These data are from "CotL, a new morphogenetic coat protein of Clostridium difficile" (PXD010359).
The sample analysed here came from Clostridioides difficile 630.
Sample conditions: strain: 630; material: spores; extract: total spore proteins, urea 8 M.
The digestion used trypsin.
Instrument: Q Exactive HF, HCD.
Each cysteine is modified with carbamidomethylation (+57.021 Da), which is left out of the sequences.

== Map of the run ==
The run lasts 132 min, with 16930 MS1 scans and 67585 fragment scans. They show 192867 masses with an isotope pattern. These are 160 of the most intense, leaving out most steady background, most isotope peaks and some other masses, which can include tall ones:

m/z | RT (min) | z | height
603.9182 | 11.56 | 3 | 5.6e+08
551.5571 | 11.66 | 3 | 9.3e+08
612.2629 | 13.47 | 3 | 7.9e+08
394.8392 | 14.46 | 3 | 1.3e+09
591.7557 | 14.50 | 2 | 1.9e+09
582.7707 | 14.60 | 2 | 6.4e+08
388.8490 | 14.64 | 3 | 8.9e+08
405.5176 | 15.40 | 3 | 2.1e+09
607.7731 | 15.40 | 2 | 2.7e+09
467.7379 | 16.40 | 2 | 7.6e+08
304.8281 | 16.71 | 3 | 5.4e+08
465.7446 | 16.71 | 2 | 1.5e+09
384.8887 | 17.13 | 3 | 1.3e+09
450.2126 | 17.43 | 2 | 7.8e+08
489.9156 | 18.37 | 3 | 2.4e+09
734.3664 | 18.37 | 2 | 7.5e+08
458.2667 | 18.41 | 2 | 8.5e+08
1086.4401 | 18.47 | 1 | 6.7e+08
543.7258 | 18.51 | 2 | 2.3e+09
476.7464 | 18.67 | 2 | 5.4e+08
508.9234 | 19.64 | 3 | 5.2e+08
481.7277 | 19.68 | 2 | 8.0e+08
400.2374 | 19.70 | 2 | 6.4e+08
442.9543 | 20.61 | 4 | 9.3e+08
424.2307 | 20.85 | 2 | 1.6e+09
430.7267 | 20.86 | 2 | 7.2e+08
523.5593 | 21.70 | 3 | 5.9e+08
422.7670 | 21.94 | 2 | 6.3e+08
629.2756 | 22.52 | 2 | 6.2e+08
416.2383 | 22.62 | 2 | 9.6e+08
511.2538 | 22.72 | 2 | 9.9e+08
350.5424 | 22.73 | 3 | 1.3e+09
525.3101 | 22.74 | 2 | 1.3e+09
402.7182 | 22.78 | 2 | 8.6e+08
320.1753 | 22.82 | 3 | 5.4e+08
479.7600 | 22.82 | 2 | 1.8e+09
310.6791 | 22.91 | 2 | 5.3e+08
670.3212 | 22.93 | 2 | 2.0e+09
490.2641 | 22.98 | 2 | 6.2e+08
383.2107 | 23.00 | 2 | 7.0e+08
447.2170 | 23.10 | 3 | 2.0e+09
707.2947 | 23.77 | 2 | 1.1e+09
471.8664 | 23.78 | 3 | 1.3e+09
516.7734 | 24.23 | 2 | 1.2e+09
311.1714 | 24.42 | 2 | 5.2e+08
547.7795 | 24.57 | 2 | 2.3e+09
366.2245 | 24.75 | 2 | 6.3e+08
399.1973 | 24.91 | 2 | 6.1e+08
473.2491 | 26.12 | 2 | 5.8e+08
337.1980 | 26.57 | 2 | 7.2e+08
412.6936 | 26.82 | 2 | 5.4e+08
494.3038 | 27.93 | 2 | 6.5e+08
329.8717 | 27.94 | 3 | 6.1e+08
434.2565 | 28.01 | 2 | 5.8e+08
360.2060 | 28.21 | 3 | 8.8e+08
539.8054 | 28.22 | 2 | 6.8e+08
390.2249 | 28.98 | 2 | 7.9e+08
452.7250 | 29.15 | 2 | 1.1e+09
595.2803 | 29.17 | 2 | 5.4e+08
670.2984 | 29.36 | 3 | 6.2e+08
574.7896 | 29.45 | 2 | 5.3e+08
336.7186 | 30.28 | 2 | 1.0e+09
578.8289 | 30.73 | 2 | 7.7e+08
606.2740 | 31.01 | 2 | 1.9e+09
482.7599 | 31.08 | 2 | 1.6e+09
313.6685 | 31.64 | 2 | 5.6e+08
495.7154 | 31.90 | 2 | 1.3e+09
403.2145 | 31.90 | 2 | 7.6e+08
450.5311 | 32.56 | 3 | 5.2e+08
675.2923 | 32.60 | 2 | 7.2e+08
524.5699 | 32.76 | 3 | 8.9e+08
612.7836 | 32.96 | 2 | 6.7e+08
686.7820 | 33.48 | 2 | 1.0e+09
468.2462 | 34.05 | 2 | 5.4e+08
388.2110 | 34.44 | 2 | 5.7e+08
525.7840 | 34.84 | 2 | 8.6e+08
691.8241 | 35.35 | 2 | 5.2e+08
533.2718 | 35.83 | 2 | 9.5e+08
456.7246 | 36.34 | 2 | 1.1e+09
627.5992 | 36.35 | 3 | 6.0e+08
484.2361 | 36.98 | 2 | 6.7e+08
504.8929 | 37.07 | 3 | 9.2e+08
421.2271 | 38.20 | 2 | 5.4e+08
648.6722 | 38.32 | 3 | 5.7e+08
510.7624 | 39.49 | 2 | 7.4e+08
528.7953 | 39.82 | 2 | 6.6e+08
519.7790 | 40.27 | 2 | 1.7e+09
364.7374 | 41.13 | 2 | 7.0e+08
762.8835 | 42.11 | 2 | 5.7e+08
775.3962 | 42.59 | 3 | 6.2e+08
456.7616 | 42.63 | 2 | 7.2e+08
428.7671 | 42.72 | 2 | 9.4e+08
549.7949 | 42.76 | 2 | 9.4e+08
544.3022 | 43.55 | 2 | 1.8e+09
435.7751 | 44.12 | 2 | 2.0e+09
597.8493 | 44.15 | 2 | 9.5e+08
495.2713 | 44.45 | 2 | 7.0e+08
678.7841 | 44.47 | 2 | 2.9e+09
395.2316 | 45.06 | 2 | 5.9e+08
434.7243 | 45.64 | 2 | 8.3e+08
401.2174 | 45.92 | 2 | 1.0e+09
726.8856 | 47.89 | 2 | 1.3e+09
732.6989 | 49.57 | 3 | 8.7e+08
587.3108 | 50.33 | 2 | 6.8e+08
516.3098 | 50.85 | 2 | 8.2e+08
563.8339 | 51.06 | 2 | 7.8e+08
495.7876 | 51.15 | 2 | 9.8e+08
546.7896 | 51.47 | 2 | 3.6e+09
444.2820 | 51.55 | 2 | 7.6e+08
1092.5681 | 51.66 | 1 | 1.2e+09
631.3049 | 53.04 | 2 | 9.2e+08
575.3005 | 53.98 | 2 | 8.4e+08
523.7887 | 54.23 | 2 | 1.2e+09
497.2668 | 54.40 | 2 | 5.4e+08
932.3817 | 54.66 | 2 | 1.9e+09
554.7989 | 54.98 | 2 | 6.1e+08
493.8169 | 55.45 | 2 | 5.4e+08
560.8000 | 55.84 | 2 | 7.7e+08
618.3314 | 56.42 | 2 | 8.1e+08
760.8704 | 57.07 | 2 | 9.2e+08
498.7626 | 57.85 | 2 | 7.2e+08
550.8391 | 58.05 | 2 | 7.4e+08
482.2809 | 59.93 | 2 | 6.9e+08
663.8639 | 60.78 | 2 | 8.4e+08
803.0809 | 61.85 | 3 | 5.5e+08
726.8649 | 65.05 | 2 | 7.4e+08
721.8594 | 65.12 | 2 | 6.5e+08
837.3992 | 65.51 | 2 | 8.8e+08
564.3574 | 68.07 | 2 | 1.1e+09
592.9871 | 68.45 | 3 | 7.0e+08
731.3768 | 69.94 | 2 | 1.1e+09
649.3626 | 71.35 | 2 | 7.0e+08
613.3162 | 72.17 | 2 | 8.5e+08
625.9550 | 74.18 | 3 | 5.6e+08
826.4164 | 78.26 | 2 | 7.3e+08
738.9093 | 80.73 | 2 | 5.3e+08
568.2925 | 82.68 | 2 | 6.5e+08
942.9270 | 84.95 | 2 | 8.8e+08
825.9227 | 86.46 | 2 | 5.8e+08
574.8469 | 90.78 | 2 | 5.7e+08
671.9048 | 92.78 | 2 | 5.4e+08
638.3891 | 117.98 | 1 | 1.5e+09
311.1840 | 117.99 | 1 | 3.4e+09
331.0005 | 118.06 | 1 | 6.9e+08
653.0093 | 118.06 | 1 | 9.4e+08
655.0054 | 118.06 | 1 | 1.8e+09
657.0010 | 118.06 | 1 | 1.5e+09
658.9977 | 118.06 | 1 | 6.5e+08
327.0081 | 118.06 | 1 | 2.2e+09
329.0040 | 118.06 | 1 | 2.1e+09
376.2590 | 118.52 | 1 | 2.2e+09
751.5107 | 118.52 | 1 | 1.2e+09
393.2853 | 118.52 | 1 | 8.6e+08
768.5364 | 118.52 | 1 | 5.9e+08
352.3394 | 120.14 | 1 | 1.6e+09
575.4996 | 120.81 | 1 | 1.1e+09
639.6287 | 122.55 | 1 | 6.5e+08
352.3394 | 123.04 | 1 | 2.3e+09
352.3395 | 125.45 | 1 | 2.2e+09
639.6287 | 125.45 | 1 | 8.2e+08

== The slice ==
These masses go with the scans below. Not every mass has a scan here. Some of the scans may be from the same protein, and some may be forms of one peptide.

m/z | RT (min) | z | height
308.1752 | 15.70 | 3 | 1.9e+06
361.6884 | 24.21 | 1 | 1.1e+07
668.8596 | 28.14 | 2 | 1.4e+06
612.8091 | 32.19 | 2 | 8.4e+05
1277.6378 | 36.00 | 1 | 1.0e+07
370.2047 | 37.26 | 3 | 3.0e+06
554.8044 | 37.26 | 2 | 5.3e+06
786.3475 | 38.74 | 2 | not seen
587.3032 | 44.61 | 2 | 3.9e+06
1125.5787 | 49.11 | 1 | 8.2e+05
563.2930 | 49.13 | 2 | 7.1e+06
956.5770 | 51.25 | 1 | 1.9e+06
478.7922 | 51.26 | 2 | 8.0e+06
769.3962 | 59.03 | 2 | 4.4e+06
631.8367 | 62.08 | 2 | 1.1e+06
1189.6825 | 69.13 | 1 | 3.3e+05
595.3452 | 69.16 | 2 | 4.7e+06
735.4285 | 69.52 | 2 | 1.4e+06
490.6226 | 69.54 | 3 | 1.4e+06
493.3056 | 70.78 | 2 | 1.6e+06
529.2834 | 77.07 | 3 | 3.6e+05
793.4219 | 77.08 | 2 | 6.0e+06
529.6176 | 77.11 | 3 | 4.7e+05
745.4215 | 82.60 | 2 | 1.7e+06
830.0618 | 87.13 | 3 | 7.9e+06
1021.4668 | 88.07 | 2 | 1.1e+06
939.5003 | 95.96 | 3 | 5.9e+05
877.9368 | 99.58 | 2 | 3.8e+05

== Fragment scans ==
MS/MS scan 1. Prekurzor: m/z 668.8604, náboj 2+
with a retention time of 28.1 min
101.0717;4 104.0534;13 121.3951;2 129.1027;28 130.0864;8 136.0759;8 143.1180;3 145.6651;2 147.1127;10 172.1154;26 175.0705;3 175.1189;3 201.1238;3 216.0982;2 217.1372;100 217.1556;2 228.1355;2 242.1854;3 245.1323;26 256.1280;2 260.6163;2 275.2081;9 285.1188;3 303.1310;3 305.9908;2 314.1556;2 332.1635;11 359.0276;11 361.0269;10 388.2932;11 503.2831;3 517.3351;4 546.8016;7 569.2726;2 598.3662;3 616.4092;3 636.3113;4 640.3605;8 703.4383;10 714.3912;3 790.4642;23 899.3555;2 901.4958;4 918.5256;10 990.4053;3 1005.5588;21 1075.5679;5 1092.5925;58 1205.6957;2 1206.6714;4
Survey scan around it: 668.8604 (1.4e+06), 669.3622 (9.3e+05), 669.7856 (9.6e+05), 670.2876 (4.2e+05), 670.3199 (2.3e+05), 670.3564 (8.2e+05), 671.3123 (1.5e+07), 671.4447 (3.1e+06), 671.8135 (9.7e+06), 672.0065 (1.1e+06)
Suggested sequence: MLSSQSSVELKK
Probability: 0.99
Interpreted peaks: 101.0717 is imm. Q, 104.0534 is imm. M, 129.1027 is y1-18, 130.0864 is y1-17, 147.1127 is y1, 175.0705 is internal SS, 201.1238 is internal LS, 216.0982 is internal SQ, 217.1372 is a2, 242.1854 is internal LK, 245.1323 is b2, 275.2081 is y2, 285.1188 is internal SSQ-18, 303.1310 is internal SSQ, 314.1556 is b3-18, 332.1635 is b3, 388.2932 is y3, 503.2831 is y9(2+), 517.3351 is y4, 546.8016 is y10(2+), 616.4092 is y5, 703.4383 is y6, 790.4642 is y7, 901.4958 is y8-17, 918.5256 is y8, 1005.5588 is y9, 1075.5679 is y10-17, 1092.5925 is y10

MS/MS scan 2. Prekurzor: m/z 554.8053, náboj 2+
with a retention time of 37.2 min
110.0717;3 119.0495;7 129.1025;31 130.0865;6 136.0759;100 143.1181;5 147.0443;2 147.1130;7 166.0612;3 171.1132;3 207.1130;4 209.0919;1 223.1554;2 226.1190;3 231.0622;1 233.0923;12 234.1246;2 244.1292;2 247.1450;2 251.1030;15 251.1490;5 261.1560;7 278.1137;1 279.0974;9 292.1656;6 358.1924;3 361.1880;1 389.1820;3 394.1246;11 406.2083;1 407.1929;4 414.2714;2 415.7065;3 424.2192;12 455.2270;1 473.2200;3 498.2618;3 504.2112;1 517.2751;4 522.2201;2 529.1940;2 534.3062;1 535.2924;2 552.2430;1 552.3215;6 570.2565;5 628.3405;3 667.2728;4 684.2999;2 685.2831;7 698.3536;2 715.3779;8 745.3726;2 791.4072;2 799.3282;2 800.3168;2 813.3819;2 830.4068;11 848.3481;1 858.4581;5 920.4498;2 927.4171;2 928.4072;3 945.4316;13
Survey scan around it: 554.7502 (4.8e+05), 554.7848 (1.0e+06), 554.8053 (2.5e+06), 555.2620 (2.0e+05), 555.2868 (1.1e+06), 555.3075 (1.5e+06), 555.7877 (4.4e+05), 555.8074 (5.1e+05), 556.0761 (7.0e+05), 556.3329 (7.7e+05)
Suggested sequence: IHIDDTPGIK
Probability: 0.85
Interpreted peaks: 110.0717 is imm. H, 129.1025 is y1-18, 130.0865 is y1-17, 147.1130 is y1, 223.1554 is a2, 251.1490 is b2, 414.2714 is y4, 498.2618 is y9(2+), 745.3726 is y7, 858.4581 is y8

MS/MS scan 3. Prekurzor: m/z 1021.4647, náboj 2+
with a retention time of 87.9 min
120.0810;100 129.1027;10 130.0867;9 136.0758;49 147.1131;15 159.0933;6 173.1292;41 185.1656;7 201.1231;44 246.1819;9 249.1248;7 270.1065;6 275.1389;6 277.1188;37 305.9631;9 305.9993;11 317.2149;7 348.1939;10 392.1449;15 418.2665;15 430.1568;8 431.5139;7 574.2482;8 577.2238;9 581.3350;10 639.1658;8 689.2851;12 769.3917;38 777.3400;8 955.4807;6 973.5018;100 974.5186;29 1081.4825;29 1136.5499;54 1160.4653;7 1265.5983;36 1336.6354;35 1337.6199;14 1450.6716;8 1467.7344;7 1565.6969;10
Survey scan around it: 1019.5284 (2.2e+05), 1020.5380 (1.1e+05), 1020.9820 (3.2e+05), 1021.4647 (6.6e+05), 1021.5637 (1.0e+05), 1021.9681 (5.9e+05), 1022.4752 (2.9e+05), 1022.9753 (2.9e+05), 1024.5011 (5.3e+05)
Suggested sequence: no confident match

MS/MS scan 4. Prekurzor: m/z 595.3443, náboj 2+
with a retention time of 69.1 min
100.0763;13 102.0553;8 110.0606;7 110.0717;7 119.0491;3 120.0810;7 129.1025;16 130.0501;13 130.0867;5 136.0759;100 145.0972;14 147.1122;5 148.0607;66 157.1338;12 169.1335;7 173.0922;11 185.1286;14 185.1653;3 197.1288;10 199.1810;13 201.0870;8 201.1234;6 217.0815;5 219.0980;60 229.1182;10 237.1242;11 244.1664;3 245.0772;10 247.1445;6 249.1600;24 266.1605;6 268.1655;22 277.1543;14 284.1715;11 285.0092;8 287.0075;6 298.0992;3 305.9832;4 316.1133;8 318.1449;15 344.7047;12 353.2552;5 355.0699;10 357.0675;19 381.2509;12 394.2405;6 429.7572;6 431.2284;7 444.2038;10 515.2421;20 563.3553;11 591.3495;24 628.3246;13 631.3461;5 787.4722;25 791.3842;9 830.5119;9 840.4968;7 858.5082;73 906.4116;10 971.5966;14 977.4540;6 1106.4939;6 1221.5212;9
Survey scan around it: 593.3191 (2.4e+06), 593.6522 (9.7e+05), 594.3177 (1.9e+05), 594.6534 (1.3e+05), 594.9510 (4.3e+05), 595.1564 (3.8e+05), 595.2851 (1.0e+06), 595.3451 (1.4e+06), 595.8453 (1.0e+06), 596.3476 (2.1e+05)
Suggested sequence: KVSIYPVAIAE
Probability: 0.99
Interpreted peaks: 102.0553 is imm. E, 130.0501 is y1-18, 136.0759 is imm. Y, 148.0607 is y1, 157.1338 is internal AI-28, 169.1335 is internal PV-28, 185.1286 is internal AI, 197.1288 is internal PV, 201.0870 is y2-18, 201.1234 is internal SI, 219.0980 is y2, 249.1600 is internal IY-28, 268.1655 is internal PVA, 277.1543 is internal IY, 344.7047 is b6(2+), 381.2509 is internal PVAI, 394.2405 is b7(2+), 429.7572 is b8(2+), 431.2284 is internal YPVA, 563.3553 is a5, 591.3495 is b5, 787.4722 is b7, 830.5119 is a8, 840.4968 is b8-18, 858.5082 is b8, 971.5966 is b9
Looks chimeric with: ATYLIDEADYIACHK (3+), giving 147.1122 is y1, 173.0922 is b2, 284.1715 is y2, 444.2038 is y3, 515.2421 is y4, 628.3246 is y5, 791.3842 is y6, 906.4116 is y7, 977.4540 is y8, 1106.4939 is y9, 1221.5212 is y10

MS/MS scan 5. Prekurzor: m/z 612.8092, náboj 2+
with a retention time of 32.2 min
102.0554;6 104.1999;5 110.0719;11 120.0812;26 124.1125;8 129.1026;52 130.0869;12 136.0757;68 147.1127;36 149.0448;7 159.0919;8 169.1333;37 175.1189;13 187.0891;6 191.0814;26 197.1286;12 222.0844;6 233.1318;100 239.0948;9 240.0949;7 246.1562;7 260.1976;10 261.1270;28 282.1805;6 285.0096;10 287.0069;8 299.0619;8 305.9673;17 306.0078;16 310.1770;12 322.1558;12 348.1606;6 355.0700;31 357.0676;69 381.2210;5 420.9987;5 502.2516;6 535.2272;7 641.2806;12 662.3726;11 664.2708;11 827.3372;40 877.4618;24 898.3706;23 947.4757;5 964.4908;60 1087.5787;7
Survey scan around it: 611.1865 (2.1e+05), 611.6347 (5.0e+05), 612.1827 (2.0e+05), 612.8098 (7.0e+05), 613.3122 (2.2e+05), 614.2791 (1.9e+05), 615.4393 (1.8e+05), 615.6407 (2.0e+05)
Suggested sequence: M(+15.99)LSSQSSVELK
Probability: 0.70
Interpreted peaks: 102.0554 is imm. E, 129.1026 is y1-18, 130.0869 is y1-17, 147.1127 is y1, 197.1286 is b2-64, 233.1318 is a2, 260.1976 is y2, 261.1270 is b2, 348.1606 is b3, 662.3726 is y6, 877.4618 is y8, 947.4757 is y9-17, 964.4908 is y9

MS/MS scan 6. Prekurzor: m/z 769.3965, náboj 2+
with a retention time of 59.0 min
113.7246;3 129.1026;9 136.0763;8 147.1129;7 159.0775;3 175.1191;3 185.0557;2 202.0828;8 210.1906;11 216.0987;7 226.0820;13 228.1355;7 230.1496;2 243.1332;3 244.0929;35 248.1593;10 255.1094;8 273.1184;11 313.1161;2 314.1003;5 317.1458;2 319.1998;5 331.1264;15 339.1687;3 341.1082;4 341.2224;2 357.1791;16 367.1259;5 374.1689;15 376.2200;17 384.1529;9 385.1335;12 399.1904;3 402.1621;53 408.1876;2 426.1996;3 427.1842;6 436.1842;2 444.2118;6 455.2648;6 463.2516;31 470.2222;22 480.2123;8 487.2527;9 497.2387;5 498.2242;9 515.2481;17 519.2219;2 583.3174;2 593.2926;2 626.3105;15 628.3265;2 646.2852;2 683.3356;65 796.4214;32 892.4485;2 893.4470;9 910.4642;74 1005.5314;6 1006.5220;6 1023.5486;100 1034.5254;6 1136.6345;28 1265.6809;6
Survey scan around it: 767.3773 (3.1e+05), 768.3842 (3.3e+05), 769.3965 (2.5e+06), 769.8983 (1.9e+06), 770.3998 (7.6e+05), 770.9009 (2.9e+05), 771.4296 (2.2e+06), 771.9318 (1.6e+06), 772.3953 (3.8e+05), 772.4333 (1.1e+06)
Suggested sequence: ASNEIINLGYSGATK
Probability: 0.99
Interpreted peaks: 129.1026 is y1-18, 136.0763 is imm. Y, 147.1129 is y1, 159.0775 is b2, 202.0828 is internal SN, 216.0987 is internal SGA, 226.0820 is internal NE-18, 228.1355 is internal IN, 230.1496 is y2-18, 243.1332 is internal EI, 244.0929 is internal NE, 248.1593 is y2, 255.1094 is b3-18, 273.1184 is b3, 313.1161 is internal SNE-18, 317.1458 is internal SGAT, 319.1998 is y3, 331.1264 is internal SNE, 339.1687 is internal NEI-18, 357.1791 is internal NEI, 374.1689 is a4, 376.2200 is y4, 384.1529 is b4-18, 385.1335 is b4-17, 402.1621 is b4, 444.2118 is internal SNEI, 463.2516 is y5, 487.2527 is a5, 497.2387 is b5-18, 498.2242 is b5-17, 515.2481 is b5, 626.3105 is y6, 628.3265 is b6, 683.3356 is y7, 796.4214 is y8, 892.4485 is y9-18, 893.4470 is y9-17, 910.4642 is y9, 1005.5314 is y10-18, 1006.5220 is y10-17, 1023.5486 is y10, 1136.6345 is y11, 1265.6809 is y12

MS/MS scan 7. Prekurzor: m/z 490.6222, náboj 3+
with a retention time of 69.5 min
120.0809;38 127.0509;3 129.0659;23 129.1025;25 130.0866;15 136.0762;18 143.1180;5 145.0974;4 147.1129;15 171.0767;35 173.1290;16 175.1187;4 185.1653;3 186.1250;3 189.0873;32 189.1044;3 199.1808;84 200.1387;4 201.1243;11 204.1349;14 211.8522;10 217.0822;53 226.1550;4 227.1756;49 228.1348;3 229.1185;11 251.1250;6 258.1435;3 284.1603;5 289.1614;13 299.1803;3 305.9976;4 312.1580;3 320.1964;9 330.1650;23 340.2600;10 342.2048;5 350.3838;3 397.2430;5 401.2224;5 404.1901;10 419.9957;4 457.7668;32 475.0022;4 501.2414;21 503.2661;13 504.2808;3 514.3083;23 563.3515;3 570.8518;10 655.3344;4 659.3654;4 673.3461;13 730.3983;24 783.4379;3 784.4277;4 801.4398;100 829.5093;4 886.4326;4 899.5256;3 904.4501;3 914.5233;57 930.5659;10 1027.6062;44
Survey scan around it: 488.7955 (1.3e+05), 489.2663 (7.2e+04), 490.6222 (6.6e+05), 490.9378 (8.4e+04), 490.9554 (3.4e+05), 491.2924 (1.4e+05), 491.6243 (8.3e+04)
Suggested sequence: TDLILIAARPAMGK
Probability: 0.99
Interpreted peaks: 129.1025 is y1-18, 130.0866 is y1-17, 147.1129 is y1, 186.1250 is y2-18, 189.0873 is a2, 199.1808 is internal LI-28, 201.1243 is internal DL-28, 204.1349 is y2, 217.0822 is b2, 227.1756 is internal LI, 229.1185 is internal DL, 299.1803 is internal AAR, 312.1580 is b3-18, 330.1650 is b3, 340.2600 is internal LIL, 342.2048 is internal DLI, 401.2224 is y8(2+), 457.7668 is y9(2+), 503.2661 is y5, 514.3083 is y10(2+), 570.8518 is y11(2+), 659.3654 is y6, 730.3983 is y7, 801.4398 is y8, 914.5233 is y9, 1027.6062 is y10

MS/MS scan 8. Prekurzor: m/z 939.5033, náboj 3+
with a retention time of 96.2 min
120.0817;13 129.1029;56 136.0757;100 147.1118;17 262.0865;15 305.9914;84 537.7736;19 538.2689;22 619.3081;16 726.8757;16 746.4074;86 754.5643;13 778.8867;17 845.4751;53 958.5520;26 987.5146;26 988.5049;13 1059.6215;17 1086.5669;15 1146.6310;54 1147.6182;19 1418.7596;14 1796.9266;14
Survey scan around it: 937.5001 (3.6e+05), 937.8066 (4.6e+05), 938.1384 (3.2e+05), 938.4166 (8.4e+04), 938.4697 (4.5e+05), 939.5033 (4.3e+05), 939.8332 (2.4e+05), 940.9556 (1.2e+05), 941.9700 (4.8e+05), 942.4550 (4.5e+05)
Suggested sequence: QGHLNDIGGISYITSLSTIVPTTSNVK via the M+1 peak
Probability: 0.90
Interpreted peaks: 129.1029 is y1-18, 136.0757 is imm. Y, 147.1118 is y1, 537.7736 is b11-18(2+), 538.2689 is b11-17(2+), 619.3081 is b12-18(2+), 746.4074 is y7, 778.8867 is b15(2+), 845.4751 is y8, 958.5520 is y9, 987.5146 is b10-18, 1059.6215 is y10, 1146.6310 is y11

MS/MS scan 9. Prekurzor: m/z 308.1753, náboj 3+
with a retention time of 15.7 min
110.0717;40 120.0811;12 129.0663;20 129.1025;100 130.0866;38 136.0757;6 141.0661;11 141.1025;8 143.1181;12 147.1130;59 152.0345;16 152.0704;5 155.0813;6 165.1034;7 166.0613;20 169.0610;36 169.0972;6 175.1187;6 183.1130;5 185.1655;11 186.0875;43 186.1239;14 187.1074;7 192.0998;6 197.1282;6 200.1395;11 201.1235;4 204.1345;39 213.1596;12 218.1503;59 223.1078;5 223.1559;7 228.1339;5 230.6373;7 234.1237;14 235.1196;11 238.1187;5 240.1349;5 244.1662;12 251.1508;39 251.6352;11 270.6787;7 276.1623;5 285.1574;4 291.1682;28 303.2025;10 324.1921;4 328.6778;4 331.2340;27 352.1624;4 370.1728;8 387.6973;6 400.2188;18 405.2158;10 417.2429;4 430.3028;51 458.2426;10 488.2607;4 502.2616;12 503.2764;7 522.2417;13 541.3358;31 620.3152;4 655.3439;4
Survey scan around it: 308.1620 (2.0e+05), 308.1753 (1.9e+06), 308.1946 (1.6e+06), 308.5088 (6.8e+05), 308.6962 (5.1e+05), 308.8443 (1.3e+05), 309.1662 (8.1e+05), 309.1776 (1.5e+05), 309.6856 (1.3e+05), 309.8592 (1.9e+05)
Suggested sequence: IHPGTNVGK
Probability: 0.99
Interpreted peaks: 110.0717 is imm. H, 129.1025 is y1-18, 130.0866 is y1-17, 147.1130 is y1, 186.1239 is y2-18, 187.1074 is y2-17, 204.1345 is y2, 223.1559 is a2, 251.1508 is b2, 303.2025 is y3, 370.1728 is internal PGTN, 400.2188 is y4-17, 405.2158 is y8(2+), 417.2429 is y4, 488.2607 is b5-18, 620.3152 is b6, 655.3439 is y7-17

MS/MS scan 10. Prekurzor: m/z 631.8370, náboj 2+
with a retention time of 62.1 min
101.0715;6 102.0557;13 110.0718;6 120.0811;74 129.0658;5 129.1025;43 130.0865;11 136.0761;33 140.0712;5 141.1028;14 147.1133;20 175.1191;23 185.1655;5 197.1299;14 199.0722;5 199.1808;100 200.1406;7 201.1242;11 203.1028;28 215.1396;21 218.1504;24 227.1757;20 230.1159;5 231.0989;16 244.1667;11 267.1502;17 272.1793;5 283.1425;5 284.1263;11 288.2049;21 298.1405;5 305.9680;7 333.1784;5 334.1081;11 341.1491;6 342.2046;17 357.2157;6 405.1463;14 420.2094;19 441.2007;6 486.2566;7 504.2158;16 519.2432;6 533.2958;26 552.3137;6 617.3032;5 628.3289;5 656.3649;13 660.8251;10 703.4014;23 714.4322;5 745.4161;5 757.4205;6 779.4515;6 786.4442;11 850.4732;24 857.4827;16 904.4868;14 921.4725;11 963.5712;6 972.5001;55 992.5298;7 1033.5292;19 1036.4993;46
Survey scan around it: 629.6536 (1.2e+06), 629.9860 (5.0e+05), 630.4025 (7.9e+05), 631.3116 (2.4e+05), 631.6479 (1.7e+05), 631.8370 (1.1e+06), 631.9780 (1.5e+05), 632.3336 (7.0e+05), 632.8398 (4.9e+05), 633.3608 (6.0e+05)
Suggested sequence: IIDAM(+15.99)AVLSDAK
Probability: 0.99
Interpreted peaks: 129.1025 is y1-18, 130.0865 is y1-17, 147.1133 is y1, 199.1808 is a2, 200.1406 is y2-18, 201.1242 is y2-17, 218.1504 is y2, 227.1757 is b2, 333.1784 is y3, 334.1081 is internal DAM(+15.99), 342.2046 is b3, 405.1463 is internal DAM(+15.99)A, 420.2094 is y4, 533.2958 is y5, 703.4014 is y7, 921.4725 is y9, 972.5001 is y10-64, 1036.4993 is y10

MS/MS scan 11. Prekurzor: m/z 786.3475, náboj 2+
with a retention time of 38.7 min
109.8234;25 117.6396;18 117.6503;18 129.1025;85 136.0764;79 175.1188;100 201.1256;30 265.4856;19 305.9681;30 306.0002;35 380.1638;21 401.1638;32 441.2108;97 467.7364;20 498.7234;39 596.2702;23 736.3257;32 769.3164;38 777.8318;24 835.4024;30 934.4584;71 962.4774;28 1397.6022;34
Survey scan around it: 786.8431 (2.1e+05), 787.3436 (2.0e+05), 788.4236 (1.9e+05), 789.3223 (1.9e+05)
Suggested sequence: unassigned

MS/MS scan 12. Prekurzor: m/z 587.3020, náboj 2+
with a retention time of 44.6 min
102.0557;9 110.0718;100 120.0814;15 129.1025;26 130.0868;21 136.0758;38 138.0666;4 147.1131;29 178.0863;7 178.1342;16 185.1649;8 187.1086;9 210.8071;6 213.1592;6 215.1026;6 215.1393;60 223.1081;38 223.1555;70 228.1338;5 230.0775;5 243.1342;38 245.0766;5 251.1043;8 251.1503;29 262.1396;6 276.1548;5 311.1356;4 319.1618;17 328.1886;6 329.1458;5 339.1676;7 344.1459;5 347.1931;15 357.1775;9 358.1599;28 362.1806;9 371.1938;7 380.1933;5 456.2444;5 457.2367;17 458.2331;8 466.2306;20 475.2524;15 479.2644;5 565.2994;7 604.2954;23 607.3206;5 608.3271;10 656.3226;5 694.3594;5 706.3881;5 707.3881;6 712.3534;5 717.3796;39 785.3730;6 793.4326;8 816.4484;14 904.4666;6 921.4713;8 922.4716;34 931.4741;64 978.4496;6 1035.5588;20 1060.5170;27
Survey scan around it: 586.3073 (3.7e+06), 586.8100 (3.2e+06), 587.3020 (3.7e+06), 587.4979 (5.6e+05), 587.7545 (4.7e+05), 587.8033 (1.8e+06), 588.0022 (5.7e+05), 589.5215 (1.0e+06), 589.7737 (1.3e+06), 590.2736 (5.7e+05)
Suggested sequence: IEDVLEQAEK
Probability: 0.99
Interpreted peaks: 102.0557 is imm. E, 129.1025 is y1-18, 130.0868 is y1-17, 147.1131 is y1, 215.1393 is a2, 243.1342 is b2, 276.1548 is y2, 311.1356 is internal EQA-18, 328.1886 is internal DVL, 329.1458 is internal EQA, 344.1459 is internal EDV, 347.1931 is y3, 358.1599 is b3, 371.1938 is internal LEQ, 475.2524 is y4, 604.2954 is y5, 717.3796 is y6, 816.4484 is y7, 931.4741 is y8, 1060.5170 is y9
Looks chimeric with: HIEVQVFGDK (2+), giving 251.1503 is b2, 262.1396 is y2, 319.1618 is y3, 380.1933 is b3, 466.2306 is y4, 479.2644 is b4, 565.2994 is y5, 607.3206 is b5, 706.3881 is b6, 921.4713 is y8

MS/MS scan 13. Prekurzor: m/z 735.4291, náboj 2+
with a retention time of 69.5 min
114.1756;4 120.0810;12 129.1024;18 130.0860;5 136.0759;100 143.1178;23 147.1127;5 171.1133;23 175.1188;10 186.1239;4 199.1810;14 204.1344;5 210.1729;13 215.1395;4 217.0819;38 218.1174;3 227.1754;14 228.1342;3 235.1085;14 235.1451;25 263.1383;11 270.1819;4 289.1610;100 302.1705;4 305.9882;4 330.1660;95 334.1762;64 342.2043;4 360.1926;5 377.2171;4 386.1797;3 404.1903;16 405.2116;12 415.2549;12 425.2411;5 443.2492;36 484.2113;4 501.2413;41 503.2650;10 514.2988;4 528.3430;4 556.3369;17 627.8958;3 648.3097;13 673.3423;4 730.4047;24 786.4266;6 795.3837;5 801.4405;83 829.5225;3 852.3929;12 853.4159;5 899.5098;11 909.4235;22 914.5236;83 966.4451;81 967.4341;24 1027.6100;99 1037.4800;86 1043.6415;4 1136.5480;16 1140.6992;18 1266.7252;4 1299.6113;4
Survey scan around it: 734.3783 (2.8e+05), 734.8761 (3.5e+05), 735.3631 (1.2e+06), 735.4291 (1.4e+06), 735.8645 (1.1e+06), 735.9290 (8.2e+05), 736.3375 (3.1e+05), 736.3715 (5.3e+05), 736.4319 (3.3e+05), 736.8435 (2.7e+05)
Same neutral mass as scan 7, at another charge and at about the same time. The peaks in common include that scan's b3, y1, y2, y5, y7, y8, y9 and y10.
Suggested sequence: TDLILIAARPAMGK
Probability: 0.99
Interpreted peaks: 129.1024 is y1-18, 130.0860 is y1-17, 147.1127 is y1, 186.1239 is y2-18, 204.1344 is y2, 217.0819 is b2, 302.1705 is a3, 330.1660 is b3, 342.2043 is internal DLI, 415.2549 is a4, 425.2411 is b4-18, 443.2492 is b4, 503.2650 is y5, 528.3430 is a5, 556.3369 is b5, 730.4047 is y7, 801.4405 is y8, 914.5236 is y9, 1027.6100 is y10, 1140.6992 is y11, 1266.7252 is b12

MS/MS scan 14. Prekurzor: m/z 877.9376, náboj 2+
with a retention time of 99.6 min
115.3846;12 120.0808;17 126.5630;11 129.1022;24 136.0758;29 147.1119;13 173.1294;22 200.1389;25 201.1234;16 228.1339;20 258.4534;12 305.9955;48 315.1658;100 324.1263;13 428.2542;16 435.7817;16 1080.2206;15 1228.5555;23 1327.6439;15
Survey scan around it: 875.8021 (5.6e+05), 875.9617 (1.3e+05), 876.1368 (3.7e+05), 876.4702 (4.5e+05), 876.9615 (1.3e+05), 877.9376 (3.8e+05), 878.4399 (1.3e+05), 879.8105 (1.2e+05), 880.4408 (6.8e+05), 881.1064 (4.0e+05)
Suggested sequence: SINLVLMDAYDMIEK
Probability: 0.90
Interpreted peaks: 129.1022 is y1-18, 136.0758 is imm. Y, 147.1119 is y1, 173.1294 is a2, 200.1389 is internal IN-28, 201.1234 is b2, 228.1339 is internal IN, 315.1658 is b3, 428.2542 is b4, 1228.5555 is y10, 1327.6439 is y11

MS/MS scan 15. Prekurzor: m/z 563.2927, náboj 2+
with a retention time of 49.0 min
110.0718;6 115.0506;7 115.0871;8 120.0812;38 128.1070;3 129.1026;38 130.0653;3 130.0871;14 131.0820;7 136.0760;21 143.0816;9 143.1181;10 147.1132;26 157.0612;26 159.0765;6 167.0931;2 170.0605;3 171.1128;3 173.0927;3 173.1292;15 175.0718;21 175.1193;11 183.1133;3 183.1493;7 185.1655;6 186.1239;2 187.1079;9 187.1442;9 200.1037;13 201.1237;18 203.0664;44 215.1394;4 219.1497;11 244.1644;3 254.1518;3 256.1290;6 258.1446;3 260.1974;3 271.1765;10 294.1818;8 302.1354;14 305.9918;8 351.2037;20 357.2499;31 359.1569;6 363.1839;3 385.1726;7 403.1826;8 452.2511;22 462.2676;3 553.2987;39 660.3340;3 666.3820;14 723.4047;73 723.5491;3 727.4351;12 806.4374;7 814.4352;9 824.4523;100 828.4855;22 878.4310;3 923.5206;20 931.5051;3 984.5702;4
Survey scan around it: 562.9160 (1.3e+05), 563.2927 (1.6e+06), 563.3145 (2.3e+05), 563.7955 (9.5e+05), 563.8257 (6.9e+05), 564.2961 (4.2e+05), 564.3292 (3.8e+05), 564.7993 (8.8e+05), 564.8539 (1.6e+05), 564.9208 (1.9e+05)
Suggested sequence: SDVTGITTGFK
Probability: 0.99
Interpreted peaks: 120.0812 is imm. F, 129.1026 is y1-18, 130.0871 is y1-17, 131.0820 is internal TG-28, 143.1181 is internal GI-28, 147.1132 is y1, 159.0765 is internal TG, 171.1128 is internal GI, 173.1292 is internal VT-28, 175.0718 is a2, 183.1133 is internal VT-18, 187.1442 is internal IT-28, 201.1237 is internal VT, 203.0664 is b2, 215.1394 is internal IT, 258.1446 is internal VTG, 294.1818 is y2, 302.1354 is b3, 351.2037 is y3, 385.1726 is b4-18, 403.1826 is b4, 452.2511 is y4, 462.2676 is y9(2+), 553.2987 is y5, 666.3820 is y6, 723.4047 is y7, 806.4374 is y8-18, 824.4523 is y8, 923.5206 is y9

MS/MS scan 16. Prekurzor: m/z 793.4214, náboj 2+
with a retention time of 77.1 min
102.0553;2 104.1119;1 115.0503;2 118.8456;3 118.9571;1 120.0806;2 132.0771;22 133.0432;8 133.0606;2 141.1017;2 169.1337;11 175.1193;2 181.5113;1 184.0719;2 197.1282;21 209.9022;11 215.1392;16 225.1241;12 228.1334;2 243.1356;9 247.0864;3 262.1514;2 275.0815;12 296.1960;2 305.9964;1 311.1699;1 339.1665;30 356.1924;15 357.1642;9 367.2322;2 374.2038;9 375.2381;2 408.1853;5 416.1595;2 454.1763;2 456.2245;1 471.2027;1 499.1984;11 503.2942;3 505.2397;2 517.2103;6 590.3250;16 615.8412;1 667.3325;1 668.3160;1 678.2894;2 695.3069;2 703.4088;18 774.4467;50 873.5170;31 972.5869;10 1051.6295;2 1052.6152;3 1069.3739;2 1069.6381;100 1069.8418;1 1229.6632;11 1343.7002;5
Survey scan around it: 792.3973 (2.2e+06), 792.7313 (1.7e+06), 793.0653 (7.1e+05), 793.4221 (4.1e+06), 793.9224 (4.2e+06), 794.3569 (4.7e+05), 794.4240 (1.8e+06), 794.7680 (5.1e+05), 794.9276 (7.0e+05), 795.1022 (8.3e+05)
Suggested sequence: ELNCPVVALSQLSR
Probability: 0.99
Interpreted peaks: 102.0553 is a1, 133.0432 is imm. C(cam), 169.1337 is internal PV-28, 175.1193 is y1, 197.1282 is internal PV, 215.1392 is a2, 225.1241 is b2-18, 228.1334 is internal LN, 243.1356 is b2, 247.0864 is internal NC-28, 262.1514 is y2, 275.0815 is internal NC, 296.1960 is internal PVV, 339.1665 is b3-18, 367.2322 is internal PVVA, 375.2381 is y3, 456.2245 is internal CPVV, 471.2027 is internal NCPV, 499.1984 is b4-18, 503.2942 is y4, 517.2103 is b4, 590.3250 is y5, 703.4088 is y6, 774.4467 is y7, 873.5170 is y8, 972.5869 is y9, 1051.6295 is y10-18, 1052.6152 is y10-17, 1069.6381 is y10, 1229.6632 is y11, 1343.7002 is y12

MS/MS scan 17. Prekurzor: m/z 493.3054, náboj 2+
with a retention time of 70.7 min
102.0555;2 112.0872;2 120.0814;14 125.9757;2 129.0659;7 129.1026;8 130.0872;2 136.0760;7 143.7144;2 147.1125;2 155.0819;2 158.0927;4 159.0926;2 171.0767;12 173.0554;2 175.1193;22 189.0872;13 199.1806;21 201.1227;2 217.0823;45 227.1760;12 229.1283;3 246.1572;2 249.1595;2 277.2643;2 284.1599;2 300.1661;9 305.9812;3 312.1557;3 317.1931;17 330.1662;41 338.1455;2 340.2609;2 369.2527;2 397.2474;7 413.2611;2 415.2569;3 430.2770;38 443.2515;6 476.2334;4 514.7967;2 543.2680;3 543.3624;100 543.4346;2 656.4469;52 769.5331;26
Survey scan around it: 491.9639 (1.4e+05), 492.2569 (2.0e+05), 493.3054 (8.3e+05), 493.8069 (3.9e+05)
Compared with scan 13, this peptide measures about 484.25 Da lighter. Shared peaks include that scan's b2, b3 and b4. Shifted by that mass: scan 13's y7 to 246.1572 (y2 here), y8 to 317.1931 (y3 here), y9 to 430.2770 (y4 here), y10 to 543.3624 (y5 here), y11 to 656.4469 (y6 here).
Suggested sequence: TDLILIAAR
Probability: 0.99
Interpreted peaks: 112.0872 is imm. R-17, 158.0927 is y1-17, 175.1193 is y1, 189.0872 is a2, 199.1806 is internal LI-28, 217.0823 is b2, 227.1760 is internal LI, 229.1283 is y2-17, 246.1572 is y2, 300.1661 is y3-17, 312.1557 is b3-18, 317.1931 is y3, 330.1662 is b3, 340.2609 is internal LIL, 369.2527 is internal LIAA, 415.2569 is a4, 430.2770 is y4, 443.2515 is b4, 543.3624 is y5, 656.4469 is y6, 769.5331 is y7

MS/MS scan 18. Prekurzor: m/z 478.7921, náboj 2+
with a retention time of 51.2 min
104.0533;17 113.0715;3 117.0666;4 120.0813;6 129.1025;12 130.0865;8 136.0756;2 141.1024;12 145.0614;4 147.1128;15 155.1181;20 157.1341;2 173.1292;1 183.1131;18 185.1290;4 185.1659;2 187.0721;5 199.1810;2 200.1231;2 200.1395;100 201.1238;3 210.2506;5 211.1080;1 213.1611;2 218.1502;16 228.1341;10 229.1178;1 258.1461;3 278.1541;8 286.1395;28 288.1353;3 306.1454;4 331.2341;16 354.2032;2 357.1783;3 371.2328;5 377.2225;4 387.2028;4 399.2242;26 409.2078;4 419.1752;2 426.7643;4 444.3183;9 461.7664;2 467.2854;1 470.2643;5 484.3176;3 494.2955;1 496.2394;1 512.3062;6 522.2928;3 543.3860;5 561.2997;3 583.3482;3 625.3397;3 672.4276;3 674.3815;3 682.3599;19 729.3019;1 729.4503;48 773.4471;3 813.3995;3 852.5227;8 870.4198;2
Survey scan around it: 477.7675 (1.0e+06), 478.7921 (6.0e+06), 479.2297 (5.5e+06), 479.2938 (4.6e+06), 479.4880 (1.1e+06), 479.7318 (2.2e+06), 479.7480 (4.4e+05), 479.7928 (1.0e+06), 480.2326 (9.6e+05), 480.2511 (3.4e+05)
Suggested sequence: NIGEVIIAK
Probability: 0.99
Interpreted peaks: 129.1025 is y1-18, 130.0865 is y1-17, 147.1128 is y1, 157.1341 is internal IA-28, 185.1290 is internal IA, 185.1659 is internal VI-28, 187.0721 is internal GE, 200.1395 is a2, 201.1238 is y2-17, 211.1080 is b2-17, 213.1611 is internal VI, 218.1502 is y2, 228.1341 is b2, 229.1178 is internal EV, 286.1395 is internal GEV, 331.2341 is y3, 399.2242 is internal IGEV, 444.3183 is y4, 496.2394 is b5-17, 543.3860 is y5, 672.4276 is y6, 729.4503 is y7
Looks chimeric with: SGMGFTVMK (2+), giving 145.0614 is b2, 278.1541 is y2, 377.2225 is y3, 625.3397 is y5, 682.3599 is y6, 813.3995 is y7, 870.4198 is y8

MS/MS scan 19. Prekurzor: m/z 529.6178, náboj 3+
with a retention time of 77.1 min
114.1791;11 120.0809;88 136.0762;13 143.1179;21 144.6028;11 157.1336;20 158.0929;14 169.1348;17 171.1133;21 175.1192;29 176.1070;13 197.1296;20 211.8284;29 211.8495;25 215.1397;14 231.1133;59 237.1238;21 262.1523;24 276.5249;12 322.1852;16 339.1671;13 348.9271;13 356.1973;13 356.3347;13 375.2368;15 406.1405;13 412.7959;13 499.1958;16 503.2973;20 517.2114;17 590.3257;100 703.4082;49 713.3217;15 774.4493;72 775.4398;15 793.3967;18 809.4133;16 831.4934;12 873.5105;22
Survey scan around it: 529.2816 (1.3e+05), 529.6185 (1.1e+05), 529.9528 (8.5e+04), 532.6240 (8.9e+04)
Suggested sequence: ELNCPVVALSQLSR via the M+1 peak
Probability: 0.99
Interpreted peaks: 143.1179 is internal VA-28, 158.0929 is y1-17, 169.1348 is internal PV-28, 171.1133 is internal VA, 175.1192 is y1, 197.1296 is internal PV, 215.1397 is a2, 262.1523 is y2, 339.1671 is b3-18, 375.2368 is y3, 499.1958 is b4-18, 503.2973 is y4, 517.2114 is b4, 590.3257 is y5, 703.4082 is y6, 713.3217 is b6, 774.4493 is y7, 873.5105 is y8

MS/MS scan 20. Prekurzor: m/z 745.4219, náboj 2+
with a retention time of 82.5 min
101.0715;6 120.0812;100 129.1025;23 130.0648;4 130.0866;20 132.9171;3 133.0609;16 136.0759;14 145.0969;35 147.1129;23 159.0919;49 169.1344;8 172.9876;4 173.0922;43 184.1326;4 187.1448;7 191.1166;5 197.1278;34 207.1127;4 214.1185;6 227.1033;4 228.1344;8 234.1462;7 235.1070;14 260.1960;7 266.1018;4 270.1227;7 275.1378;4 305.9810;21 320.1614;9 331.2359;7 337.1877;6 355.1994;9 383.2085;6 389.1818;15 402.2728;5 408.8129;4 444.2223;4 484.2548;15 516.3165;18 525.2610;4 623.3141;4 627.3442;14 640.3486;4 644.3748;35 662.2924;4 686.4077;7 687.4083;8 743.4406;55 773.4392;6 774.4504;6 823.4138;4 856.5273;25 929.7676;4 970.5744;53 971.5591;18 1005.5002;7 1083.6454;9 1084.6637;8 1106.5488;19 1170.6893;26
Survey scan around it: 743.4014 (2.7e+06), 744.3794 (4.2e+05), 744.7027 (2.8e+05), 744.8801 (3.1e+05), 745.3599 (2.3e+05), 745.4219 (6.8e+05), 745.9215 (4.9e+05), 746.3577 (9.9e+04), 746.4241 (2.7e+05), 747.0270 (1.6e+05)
Suggested sequence: TAFSLNLVQNAALK
Probability: 0.99
Interpreted peaks: 101.0715 is imm. Q, 120.0812 is imm. F, 129.1025 is y1-18, 130.0866 is y1-17, 145.0969 is a2, 147.1129 is y1, 173.0922 is b2, 207.1127 is internal FS-28, 228.1344 is internal LN, 235.1070 is internal FS, 260.1960 is y2, 320.1614 is b3, 331.2359 is y3, 389.1818 is b4-18, 402.2728 is y4, 516.3165 is y5, 627.3442 is y6-17, 644.3748 is y6, 743.4406 is y7, 856.5273 is y8, 970.5744 is y9, 1083.6454 is y10, 1170.6893 is y11

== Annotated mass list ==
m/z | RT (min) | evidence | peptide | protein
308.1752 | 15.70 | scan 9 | IHPGTNVGK | rpmA
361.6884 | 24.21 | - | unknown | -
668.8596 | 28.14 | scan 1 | MLSSQSSVELKK | dnaC
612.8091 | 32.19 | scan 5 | M(+15.99)LSSQSSVELK (uncertain) | dnaC, if the peptide is right
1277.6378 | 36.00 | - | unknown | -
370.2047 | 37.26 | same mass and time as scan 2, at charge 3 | IHIDDTPGIK | dnaC
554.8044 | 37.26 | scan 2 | IHIDDTPGIK | dnaC
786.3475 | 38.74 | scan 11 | unknown | -
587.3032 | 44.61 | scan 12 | IEDVLEQAEK | dnaC
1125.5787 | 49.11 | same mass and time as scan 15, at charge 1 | SDVTGITTGFK | dnaC
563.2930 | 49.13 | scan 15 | SDVTGITTGFK | dnaC
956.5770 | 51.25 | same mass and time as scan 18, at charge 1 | NIGEVIIAK | dnaC
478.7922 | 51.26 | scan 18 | NIGEVIIAK | dnaC
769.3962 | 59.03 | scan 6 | ASNEIINLGYSGATK | dnaC
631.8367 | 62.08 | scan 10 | IIDAM(+15.99)AVLSDAK | dnaC
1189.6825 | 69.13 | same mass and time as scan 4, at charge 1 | KVSIYPVAIAE | rpmA
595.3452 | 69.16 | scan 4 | KVSIYPVAIAE | rpmA
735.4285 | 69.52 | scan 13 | TDLILIAARPAMGK | dnaC
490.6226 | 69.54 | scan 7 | TDLILIAARPAMGK | dnaC
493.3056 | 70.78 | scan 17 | TDLILIAAR | dnaC
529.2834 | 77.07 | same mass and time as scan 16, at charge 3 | ELNCPVVALSQLSR | dnaC
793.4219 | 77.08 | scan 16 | ELNCPVVALSQLSR | dnaC
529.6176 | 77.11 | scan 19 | ELNCPVVALSQLSR via the M+1 peak | dnaC
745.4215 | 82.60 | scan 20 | TAFSLNLVQNAALK | dnaC
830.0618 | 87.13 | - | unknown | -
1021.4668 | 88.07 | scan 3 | unknown | -
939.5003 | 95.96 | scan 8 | QGHLNDIGGISYITSLSTIVPTTSNVK via the M+1 peak | dnaC
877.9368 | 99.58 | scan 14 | SINLVLMDAYDMIEK | dnaC

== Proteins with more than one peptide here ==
- Scans 1, 2, 6, 7, 8, 10, 12, 13, 14, 15, 16, 17, 18, 19 and 20: 13 peptides of Replicative DNA helicase (dnaC, Q181Q8). These scans cover residues 75-101, 119-143, 159-173, 179-189, 201-228, 249-260, 274-295, 349-362 and 407-415 of its 442 residues. Scan 5 may belong here too.
- Scans 4 and 9: 2 peptides of Large ribosomal subunit protein bL27 (rpmA, Q18B22). These scans cover residues 53-61 and 86-96 of its 96 residues.